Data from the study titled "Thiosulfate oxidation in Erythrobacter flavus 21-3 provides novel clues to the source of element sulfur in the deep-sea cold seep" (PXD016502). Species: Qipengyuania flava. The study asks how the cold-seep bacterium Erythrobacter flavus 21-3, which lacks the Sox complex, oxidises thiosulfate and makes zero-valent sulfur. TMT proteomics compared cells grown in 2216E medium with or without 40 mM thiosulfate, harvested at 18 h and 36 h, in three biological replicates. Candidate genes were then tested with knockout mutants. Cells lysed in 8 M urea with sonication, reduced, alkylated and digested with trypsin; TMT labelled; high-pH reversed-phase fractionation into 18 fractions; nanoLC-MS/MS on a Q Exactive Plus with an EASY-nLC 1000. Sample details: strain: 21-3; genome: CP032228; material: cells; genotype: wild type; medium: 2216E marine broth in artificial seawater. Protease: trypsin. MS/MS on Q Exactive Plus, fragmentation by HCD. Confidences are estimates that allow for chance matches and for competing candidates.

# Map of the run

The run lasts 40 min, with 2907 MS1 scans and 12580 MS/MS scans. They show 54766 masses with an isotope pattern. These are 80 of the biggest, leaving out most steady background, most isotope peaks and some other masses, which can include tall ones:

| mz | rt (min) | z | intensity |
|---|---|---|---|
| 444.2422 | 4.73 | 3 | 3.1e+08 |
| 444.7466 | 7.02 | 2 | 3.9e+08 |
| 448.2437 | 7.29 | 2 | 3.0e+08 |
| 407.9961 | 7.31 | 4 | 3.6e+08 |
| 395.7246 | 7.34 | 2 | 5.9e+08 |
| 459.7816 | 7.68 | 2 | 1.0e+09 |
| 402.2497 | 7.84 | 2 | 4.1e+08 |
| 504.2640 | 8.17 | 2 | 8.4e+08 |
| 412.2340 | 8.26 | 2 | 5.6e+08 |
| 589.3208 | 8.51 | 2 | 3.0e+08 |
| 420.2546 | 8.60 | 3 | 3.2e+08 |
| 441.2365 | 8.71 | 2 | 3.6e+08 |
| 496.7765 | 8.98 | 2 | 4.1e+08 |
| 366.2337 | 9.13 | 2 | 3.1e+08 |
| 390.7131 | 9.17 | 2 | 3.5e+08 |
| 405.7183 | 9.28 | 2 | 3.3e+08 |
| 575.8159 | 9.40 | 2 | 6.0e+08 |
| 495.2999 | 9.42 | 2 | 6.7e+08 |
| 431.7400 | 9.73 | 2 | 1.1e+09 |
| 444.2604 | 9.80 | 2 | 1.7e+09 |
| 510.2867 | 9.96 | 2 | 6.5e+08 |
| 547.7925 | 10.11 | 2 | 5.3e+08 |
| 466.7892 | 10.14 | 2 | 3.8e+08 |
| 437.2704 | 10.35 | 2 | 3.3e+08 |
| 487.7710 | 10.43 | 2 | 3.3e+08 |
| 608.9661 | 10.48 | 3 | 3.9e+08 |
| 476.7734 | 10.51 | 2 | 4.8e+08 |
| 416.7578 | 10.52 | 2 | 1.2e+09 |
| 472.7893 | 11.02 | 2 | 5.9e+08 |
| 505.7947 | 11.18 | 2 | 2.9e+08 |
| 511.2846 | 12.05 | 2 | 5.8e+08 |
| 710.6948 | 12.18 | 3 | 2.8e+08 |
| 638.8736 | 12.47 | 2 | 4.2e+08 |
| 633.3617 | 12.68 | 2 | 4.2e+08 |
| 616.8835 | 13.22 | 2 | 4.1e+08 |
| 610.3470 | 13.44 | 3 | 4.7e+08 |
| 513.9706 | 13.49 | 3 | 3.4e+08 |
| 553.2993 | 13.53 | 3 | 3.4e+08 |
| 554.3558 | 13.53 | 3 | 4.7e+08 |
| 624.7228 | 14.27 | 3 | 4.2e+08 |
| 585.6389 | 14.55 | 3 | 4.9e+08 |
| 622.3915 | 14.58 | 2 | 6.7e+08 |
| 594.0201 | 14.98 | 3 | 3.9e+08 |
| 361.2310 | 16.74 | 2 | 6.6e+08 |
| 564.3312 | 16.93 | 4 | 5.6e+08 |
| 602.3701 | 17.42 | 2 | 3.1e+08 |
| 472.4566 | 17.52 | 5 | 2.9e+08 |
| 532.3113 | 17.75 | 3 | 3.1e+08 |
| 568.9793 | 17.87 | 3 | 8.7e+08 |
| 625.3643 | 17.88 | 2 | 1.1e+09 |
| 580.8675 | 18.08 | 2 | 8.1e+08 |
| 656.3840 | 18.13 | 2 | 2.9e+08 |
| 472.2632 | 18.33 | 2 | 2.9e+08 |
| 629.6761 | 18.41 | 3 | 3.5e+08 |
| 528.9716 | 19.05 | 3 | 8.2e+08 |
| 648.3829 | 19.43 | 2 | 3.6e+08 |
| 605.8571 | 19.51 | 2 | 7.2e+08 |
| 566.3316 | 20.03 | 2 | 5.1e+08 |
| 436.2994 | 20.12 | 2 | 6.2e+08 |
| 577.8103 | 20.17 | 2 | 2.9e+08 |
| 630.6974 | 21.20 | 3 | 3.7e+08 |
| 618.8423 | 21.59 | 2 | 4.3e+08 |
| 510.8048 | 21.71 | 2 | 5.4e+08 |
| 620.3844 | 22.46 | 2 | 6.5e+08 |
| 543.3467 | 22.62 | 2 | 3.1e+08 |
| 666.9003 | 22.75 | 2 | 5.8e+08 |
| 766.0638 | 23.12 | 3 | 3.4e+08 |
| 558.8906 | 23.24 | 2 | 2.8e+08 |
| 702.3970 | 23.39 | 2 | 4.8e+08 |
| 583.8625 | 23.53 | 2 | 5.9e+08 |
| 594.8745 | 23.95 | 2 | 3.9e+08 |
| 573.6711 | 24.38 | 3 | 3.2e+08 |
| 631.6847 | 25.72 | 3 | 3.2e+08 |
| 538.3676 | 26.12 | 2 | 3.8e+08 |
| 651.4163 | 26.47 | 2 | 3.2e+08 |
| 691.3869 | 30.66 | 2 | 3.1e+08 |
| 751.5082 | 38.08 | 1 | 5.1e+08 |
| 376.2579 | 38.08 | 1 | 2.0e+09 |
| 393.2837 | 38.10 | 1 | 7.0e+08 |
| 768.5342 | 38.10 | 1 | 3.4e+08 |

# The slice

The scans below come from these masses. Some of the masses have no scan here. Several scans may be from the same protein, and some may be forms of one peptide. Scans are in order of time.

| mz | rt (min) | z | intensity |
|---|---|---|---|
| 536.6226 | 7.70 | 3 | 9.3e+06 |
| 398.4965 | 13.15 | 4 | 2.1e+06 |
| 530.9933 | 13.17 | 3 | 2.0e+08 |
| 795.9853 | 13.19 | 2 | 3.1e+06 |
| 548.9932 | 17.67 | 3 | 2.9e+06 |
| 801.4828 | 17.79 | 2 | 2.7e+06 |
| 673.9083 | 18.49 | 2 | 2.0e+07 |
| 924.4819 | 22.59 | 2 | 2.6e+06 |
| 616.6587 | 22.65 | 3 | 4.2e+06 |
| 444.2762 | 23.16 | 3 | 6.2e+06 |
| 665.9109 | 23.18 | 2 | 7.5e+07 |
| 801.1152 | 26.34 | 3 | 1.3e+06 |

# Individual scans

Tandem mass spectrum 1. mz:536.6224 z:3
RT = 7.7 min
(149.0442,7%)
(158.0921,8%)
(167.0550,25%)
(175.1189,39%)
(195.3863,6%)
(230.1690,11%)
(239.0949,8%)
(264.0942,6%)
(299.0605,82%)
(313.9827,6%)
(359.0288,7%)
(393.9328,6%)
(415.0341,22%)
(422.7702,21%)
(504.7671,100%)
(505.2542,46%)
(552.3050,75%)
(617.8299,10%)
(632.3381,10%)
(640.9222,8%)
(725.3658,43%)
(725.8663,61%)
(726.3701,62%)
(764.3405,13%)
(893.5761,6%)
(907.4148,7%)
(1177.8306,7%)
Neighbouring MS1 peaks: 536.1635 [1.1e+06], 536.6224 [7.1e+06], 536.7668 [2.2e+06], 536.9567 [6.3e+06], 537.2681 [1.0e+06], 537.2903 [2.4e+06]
ID: [+229.1629]-DK[+229.1629]AASGDMQAR
Conf.: likely, 80%
Marked peaks:
y1-NH3 158.0921
y1 175.1189
whole tag 230.1690
b4++ 422.7702
y4 505.2542
b7++ 552.3050
b8++ 617.8299
y10++ 632.3381
y7 764.3405

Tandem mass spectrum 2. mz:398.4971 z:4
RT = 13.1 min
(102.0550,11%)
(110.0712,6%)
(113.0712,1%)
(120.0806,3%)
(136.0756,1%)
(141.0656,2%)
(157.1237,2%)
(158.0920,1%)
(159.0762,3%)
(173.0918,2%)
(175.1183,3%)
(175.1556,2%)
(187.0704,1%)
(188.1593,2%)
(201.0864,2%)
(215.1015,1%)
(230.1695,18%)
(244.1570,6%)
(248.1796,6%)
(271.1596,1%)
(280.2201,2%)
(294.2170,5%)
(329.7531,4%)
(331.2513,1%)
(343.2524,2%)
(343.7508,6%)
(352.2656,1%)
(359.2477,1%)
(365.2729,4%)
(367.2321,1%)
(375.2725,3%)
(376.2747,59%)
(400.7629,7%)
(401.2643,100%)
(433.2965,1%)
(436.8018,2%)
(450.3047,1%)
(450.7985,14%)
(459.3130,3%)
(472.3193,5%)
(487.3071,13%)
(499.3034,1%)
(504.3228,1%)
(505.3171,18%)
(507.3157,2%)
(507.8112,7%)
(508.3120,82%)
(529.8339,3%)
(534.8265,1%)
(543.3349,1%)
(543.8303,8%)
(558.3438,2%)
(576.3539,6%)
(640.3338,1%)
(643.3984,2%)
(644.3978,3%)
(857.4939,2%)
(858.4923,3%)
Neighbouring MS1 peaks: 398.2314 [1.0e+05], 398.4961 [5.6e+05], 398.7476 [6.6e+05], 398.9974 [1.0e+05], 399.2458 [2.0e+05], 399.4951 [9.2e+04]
ID: [+229.1629]-K[+229.1629]VDVDAEK[+229.1629]
Conf.: confident, 99%
Marked peaks:
imm E 102.0550
int. DA-CO 159.0762
int. AE-CO 173.0918
int. DA 187.0704
int. AE 201.0864
int. VD 215.1015
whole tag 230.1695
y2-H2O++ 244.1570
b1++ 294.2170
b2++ 343.7508
y1-NH3 359.2477
y1 376.2747
b3++ 401.2643
b4++ 450.7985
y2-H2O 487.3071
b5-H2O++ 499.3034
y2 505.3171
b5++ 508.3120
b6-H2O++ 534.8265
b6++ 543.8303
y3-H2O 558.3438
y3 576.3539

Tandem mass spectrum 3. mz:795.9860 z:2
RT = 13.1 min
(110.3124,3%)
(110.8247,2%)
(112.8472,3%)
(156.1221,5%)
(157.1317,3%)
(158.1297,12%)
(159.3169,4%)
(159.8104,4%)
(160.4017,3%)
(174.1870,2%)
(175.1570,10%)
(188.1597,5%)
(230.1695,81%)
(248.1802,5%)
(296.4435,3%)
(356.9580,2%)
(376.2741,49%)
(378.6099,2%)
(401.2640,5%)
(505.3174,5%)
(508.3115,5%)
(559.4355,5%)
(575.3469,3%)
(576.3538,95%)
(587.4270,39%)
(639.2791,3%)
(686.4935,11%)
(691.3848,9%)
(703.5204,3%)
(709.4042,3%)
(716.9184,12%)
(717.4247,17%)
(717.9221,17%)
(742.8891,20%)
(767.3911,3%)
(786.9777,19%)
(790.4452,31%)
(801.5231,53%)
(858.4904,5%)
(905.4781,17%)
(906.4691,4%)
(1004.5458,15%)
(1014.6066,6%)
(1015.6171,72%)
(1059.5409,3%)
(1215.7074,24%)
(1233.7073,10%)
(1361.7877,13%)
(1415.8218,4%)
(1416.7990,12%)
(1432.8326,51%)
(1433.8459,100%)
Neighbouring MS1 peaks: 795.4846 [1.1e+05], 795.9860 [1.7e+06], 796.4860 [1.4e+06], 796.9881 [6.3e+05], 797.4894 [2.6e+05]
Same neutral mass as scan 2, in a different charge state and at about the same time. Recurring here: that scan's b5++, y1, y2 and y3.
ID: [+229.1629]-K[+229.1629]VDVDAEK[+229.1629]
Conf.: confident, 99%
Marked peaks:
whole tag 230.1695
y1 376.2741
y2 505.3174
b5++ 508.3115
a1 559.4355
y3 576.3538
b1 587.4270
b2 686.4935
y4 691.3848
precursor-H2O++ 786.9777
y5 790.4452
b3 801.5231
y6 905.4781
y7 1004.5458
b5 1015.6171
b7 1215.7074

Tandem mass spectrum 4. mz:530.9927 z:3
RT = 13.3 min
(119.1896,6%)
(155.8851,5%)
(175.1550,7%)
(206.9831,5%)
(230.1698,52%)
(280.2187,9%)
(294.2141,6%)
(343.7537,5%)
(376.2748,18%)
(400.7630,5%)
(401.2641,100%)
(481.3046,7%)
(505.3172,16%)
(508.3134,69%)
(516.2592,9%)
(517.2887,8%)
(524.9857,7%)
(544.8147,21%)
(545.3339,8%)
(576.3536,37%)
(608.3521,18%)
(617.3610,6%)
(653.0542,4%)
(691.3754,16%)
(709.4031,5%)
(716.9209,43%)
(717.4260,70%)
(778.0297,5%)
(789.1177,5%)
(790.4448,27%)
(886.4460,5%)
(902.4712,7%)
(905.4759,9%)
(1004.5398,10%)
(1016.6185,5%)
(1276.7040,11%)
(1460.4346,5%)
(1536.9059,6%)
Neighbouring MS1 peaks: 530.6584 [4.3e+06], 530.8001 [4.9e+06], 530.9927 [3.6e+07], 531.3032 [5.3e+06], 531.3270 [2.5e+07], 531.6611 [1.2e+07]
Same neutral mass as scan 3, in a different charge state and at about the same time. The peaks in common include scan 3's b5++, y1, y2, y3, y4, y5, y6 and y7.
ID: [+229.1629]-K[+229.1629]VDVDAEK[+229.1629]
Conf.: confident, 99%
Marked peaks:
whole tag 230.1698
b1++ 294.2141
b2++ 343.7537
y1 376.2748
b3++ 401.2641
y2 505.3172
b5++ 508.3134
precursor-H2O+++ 524.9857
y3 576.3536
b7++ 608.3521
y4 691.3754
y5 790.4448
y6 905.4759
y7 1004.5398

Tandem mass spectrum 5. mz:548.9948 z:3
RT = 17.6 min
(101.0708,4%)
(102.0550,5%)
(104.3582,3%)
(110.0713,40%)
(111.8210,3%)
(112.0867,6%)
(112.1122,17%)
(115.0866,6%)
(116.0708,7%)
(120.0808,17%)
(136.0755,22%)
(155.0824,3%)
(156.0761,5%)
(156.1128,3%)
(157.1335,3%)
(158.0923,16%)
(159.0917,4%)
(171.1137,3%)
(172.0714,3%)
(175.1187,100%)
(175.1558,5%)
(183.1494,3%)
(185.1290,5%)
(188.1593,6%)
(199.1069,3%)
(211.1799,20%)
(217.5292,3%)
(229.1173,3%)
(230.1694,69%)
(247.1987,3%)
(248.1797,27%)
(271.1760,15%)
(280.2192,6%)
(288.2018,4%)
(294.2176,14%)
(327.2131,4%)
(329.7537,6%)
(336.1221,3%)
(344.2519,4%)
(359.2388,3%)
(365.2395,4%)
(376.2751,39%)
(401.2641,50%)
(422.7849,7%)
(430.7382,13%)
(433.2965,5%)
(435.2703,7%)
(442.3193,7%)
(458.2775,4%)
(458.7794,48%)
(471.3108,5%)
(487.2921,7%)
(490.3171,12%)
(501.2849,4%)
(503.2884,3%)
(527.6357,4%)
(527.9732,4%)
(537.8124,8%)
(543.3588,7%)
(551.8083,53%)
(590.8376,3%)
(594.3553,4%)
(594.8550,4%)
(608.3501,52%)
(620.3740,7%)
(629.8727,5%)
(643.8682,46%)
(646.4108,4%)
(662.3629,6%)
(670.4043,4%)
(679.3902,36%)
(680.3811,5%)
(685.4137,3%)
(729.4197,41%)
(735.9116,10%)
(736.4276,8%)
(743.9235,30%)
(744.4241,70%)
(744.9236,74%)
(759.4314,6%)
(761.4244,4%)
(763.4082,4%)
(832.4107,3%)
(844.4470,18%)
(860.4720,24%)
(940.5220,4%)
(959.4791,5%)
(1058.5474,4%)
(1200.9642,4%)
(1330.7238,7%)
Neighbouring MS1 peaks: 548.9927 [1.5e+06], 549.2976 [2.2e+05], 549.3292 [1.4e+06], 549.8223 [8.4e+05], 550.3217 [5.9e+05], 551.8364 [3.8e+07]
ID: [+229.1629]-K[+229.1629]VDDGELAALR
Conf.: confident, 99%
Marked peaks:
imm E 102.0550
imm R-NH3 112.0867
int. LA-CO 157.1335
y1-NH3 158.0923
y1 175.1187
int. LA 185.1290
whole tag 230.1694
y2-NH3 271.1760
y2 288.2018
b1++ 294.2176
y3 359.2388
b3++ 401.2641
b4++ 458.7794
b5++ 487.2921
y5 543.3588
b6++ 551.8083
b7++ 608.3501
b8++ 643.8682
b9++ 679.3902
y7 729.4197
y8 844.4470
y9 959.4791
y10 1058.5474

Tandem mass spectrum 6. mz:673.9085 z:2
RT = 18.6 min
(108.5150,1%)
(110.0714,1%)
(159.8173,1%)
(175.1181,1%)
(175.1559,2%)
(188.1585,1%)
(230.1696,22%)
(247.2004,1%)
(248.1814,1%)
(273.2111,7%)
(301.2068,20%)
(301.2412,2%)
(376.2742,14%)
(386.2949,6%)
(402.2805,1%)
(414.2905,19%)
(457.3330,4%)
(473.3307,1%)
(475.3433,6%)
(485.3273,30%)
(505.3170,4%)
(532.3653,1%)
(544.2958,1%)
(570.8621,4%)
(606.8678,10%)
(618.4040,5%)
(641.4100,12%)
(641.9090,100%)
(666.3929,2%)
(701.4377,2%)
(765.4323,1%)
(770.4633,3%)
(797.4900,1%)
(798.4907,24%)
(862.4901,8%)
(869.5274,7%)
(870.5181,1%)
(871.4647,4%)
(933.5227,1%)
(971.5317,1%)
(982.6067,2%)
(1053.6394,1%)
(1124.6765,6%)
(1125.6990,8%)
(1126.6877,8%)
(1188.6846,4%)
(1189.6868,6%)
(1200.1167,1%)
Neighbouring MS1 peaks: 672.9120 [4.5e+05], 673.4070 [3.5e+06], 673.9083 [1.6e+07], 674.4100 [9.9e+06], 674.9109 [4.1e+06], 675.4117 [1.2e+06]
ID: [+229.1629]-ALAPM[+15.9949]LEK[+229.1629]
Conf.: confident, 99%
Marked peaks:
whole tag 230.1696
a1 273.2111
b1 301.2068
y1 376.2742
a2 386.2949
b2 414.2905
a3 457.3330
b3 485.3273
y2 505.3170
y3 618.4040
precursor-CH4SO++ 641.9090
y4-CH4SO 701.4377
y4 765.4323
y5-CH4SO 798.4907
y5 862.4901
y6-CH4SO 869.5274
y6 933.5227
b7 971.5317
y7-CH4SO 982.6067

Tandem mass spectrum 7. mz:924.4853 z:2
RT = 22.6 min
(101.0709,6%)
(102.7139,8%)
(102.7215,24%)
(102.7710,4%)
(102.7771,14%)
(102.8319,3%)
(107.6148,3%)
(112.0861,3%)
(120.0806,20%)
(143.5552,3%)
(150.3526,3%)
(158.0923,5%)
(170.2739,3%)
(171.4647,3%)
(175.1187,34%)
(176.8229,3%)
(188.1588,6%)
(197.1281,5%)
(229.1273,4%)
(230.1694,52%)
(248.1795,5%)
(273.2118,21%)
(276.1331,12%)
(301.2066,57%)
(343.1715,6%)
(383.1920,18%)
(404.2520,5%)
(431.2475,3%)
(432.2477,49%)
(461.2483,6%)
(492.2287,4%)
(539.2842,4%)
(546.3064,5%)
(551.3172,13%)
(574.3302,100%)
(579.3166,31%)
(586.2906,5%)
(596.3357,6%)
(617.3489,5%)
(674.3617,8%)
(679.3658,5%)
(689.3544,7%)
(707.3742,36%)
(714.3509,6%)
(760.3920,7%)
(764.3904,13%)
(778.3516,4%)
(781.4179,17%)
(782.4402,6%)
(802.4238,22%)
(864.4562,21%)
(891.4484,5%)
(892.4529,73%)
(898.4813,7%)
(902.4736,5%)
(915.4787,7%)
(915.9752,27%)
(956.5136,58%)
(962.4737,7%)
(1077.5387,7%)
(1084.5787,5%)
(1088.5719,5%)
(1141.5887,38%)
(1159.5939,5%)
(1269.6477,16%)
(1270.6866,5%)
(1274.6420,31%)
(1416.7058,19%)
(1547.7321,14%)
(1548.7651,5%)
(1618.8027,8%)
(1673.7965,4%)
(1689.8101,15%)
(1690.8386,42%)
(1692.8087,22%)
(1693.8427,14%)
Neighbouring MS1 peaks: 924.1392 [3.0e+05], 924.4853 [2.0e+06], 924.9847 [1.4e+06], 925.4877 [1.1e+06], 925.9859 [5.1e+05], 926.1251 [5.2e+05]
ID: [+229.1629]-AMFQGQPVADLTNAR
Conf.: confident, 99%
Marked peaks:
imm Q 101.0709
imm R-NH3 112.0861
imm F 120.0806
y1-NH3 158.0923
y1 175.1187
int. PV 197.1281
y2-NH3 229.1273
whole tag 230.1694
a1 273.2118
int. FQ 276.1331
b1 301.2066
y3-NH3 343.1715
int. PVAD 383.1920
a2 404.2520
b2 432.2477
y4 461.2483
a3 551.3172
y5 574.3302
b3 579.3166
y6 689.3544
b4 707.3742
y7 760.3920
b5 764.3904
a6 864.4562
b6 892.4529
precursor-H2O++ 915.4787
precursor-NH3++ 915.9752
y9 956.5136
y10 1084.5787
b8 1088.5719
y11 1141.5887
b9 1159.5939
y12 1269.6477
b10 1274.6420
y13 1416.7058

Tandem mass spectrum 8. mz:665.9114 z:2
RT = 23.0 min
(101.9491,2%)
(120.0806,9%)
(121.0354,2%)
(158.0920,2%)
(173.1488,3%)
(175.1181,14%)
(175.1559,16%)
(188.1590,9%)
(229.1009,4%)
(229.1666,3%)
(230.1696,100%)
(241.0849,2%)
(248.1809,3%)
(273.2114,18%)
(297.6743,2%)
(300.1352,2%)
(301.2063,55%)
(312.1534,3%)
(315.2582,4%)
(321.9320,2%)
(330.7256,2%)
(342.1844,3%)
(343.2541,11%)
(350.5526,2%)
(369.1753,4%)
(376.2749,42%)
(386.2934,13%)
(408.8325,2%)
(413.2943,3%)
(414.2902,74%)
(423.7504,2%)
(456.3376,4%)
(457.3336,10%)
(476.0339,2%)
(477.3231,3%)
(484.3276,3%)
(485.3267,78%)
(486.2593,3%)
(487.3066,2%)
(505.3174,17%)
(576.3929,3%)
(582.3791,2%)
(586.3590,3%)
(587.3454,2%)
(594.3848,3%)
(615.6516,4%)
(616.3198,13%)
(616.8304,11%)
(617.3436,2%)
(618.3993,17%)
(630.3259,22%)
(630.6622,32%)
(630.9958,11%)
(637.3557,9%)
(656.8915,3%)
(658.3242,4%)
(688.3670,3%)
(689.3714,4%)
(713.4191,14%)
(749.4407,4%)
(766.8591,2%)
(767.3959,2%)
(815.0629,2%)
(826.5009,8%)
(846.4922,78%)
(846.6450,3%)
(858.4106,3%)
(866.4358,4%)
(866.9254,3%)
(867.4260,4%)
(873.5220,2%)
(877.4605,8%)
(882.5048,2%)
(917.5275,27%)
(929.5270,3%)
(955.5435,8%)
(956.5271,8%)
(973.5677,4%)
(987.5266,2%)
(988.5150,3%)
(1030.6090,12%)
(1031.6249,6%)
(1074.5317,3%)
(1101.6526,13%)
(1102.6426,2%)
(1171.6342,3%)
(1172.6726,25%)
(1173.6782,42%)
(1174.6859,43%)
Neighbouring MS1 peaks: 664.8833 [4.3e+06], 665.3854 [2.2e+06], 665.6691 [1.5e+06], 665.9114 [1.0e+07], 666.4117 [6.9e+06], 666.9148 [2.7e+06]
Relative to scan 6, this peptide measures about 15.99 Da lighter. The peaks in common include that scan's b1, b2, b3, y1, y2 and y3. Shifted by that mass: scan 6's b7 to 955.5435, y4 to 749.4407, y5 to 846.4922, y6 to 917.5275.
ID: [+229.1629]-ALAPMLEK[+229.1629]
Conf.: confident, 99%
Marked peaks:
int. PM 229.1009
whole tag 230.1696
a1 273.2114
int. APM 300.1352
b1 301.2063
int. PML 342.1844
y1 376.2749
a2 386.2934
b2 414.2902
y5++ 423.7504
a3 457.3336
b3 485.3267
y2-H2O 487.3066
y2 505.3174
b4 582.3791
y3 618.3993
b5 713.4191
y4 749.4407
b6 826.5009
y5 846.4922
y6 917.5275
b7 955.5435
y7 1030.6090

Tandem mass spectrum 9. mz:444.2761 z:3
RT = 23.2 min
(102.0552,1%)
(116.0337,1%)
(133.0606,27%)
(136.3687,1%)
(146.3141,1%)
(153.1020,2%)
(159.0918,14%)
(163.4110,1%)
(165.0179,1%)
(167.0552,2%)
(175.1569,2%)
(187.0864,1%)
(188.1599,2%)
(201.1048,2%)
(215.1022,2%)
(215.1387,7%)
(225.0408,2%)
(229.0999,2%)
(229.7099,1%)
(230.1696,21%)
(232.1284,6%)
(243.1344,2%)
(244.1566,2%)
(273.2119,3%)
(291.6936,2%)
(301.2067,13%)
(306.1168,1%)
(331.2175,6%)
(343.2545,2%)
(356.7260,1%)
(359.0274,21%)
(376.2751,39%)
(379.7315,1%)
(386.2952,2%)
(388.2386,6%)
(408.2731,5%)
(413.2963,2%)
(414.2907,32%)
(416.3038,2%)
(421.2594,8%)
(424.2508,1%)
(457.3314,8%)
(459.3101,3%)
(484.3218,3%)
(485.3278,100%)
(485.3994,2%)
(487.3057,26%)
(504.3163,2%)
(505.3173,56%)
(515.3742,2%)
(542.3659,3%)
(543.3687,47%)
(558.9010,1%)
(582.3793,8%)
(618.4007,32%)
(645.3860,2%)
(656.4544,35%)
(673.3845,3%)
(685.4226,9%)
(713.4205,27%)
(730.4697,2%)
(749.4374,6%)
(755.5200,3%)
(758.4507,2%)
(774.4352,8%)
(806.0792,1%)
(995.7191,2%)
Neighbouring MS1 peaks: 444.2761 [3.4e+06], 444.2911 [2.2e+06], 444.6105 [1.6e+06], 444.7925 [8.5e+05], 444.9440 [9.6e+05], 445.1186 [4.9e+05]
The same neutral mass as scan 8, in a different charge state and at about the same time. The peaks in common include that scan's b2, b3, b4, b5, y1, y2, y3 and y4.
ID: [+229.1629]-ALAPMLEK[+229.1629]
Conf.: confident, 99%
Marked peaks:
imm E 102.0552
int. PM-CO 201.1048
int. LE-CO 215.1387
int. PM 229.0999
whole tag 230.1696
int. LE 243.1344
y2-H2O++ 244.1566
a1 273.2119
b1 301.2067
y1 376.2751
a2 386.2952
b2 414.2907
a3 457.3314
b3 485.3278
y2-H2O 487.3057
y2 505.3173
b4 582.3793
y3 618.4007
a5 685.4226
b5 713.4205
y4 749.4374

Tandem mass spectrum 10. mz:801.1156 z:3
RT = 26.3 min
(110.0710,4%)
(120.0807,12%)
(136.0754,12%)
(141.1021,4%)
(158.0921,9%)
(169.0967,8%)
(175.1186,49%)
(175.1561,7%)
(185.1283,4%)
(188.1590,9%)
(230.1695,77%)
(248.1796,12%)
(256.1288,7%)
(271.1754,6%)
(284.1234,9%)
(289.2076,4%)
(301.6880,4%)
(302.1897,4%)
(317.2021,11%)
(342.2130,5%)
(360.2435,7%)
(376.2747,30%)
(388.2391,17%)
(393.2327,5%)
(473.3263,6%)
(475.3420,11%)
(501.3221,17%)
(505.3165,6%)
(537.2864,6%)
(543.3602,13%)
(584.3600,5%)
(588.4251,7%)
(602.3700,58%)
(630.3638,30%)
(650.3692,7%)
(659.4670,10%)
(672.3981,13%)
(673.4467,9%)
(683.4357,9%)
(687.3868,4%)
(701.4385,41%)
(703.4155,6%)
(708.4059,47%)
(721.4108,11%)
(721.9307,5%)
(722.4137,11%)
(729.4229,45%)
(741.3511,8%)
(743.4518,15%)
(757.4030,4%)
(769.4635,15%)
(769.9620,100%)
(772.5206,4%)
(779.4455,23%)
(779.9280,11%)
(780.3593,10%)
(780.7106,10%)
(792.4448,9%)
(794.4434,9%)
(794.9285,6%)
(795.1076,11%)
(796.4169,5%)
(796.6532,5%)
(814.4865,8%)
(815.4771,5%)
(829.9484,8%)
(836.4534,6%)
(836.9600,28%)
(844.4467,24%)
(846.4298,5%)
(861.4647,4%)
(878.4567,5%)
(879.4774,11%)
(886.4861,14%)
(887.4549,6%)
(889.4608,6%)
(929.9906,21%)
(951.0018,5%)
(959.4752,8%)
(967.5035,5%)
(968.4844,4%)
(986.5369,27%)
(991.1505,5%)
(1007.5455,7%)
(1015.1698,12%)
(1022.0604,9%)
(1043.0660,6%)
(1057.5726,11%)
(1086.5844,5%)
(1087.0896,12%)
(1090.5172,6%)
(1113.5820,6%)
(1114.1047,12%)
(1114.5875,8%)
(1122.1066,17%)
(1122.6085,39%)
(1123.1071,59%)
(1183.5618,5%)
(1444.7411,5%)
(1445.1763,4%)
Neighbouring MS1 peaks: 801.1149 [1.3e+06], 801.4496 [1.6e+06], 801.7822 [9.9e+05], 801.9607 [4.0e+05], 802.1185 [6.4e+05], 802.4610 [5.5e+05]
Against scan 5, this peptide measures about 756.36 Da heavier. Recurring here: that scan's y1, y5, y7, y8 and y9. Moved by the same mass, divided by the ion's charge: scan 5's b3++ to 779.4455 (b11++ here), b4++ to 836.9600 (b12++ here), b6++ to 929.9906 (b14++ here), b8++ to 1022.0604 (b16++ here), b9++ to 1057.5726 (b17++ here).
ID: [+229.1629]-SALELAGN[+0.9840]K[+229.1629]VDDGELAALR
Conf.: confident, 99%
Marked peaks:
y1-NH3 158.0921
y1 175.1186
whole tag 230.1695
y2-NH3 271.1754
a1 289.2076
b1 317.2021
y3-NH3 342.2130
a2 360.2435
b2 388.2391
a3 473.3263
b3 501.3221
y5 543.3602
a4 602.3700
b4 630.3638
y6 672.3981
int. N[+0.9840]K[+229.1629]VD 687.3868
y11++ 708.4059
b10++ 721.9307
y7 729.4229
b5 743.4518
y12-NH3++ 757.4030
b11++ 779.4455
precursor-H2O+++ 795.1076
b6 814.4865
y14++ 829.9484
b12++ 836.9600
y8 844.4467
y15++ 886.4861
b14++ 929.9906
y16++ 951.0018
y9 959.4752
b8 986.5369
y17++ 1007.5455
b16++ 1022.0604
y18++ 1043.0660
b17++ 1057.5726
b18++ 1114.1047

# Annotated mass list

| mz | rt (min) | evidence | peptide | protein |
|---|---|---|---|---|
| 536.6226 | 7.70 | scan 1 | [+229.1629]-DK[+229.1629]AASGDMQAR (uncertain) | Co-chaperone YbbN (A0A3T1CFK6), if the peptide is right |
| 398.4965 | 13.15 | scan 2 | [+229.1629]-K[+229.1629]VDVDAEK[+229.1629] | Co-chaperone YbbN (A0A3T1CFK6) |
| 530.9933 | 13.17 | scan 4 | [+229.1629]-K[+229.1629]VDVDAEK[+229.1629] | Co-chaperone YbbN (A0A3T1CFK6) |
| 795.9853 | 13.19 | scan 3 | [+229.1629]-K[+229.1629]VDVDAEK[+229.1629] | Co-chaperone YbbN (A0A3T1CFK6) |
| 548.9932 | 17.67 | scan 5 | [+229.1629]-K[+229.1629]VDDGELAALR | Co-chaperone YbbN (A0A3T1CFK6) |
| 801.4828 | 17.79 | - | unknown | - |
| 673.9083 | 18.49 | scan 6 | [+229.1629]-ALAPM[+15.9949]LEK[+229.1629] | Co-chaperone YbbN (A0A3T1CFK6) |
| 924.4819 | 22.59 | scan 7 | [+229.1629]-AMFQGQPVADLTNAR | Co-chaperone YbbN (A0A3T1CFK6) |
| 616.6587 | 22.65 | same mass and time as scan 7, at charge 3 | [+229.1629]-AMFQGQPVADLTNAR | Co-chaperone YbbN (A0A3T1CFK6) |
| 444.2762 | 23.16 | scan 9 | [+229.1629]-ALAPMLEK[+229.1629] | Co-chaperone YbbN (A0A3T1CFK6) |
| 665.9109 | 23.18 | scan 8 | [+229.1629]-ALAPMLEK[+229.1629] | Co-chaperone YbbN (A0A3T1CFK6) |
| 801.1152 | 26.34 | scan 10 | [+229.1629]-SALELAGN[+0.9840]K[+229.1629]VDDGELAALR | Co-chaperone YbbN (A0A3T1CFK6) |

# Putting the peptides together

- Scans 2, 3, 4, 5, 6, 7, 8, 9 and 10: 5 peptides of Co-chaperone YbbN (EKJ_06130, A0A3T1CFK6, Qipengyuania flava). These scans cover residues 44-51, 65-72, 88-102 and 213-231 of its 308 residues. Scan 1 may belong here too.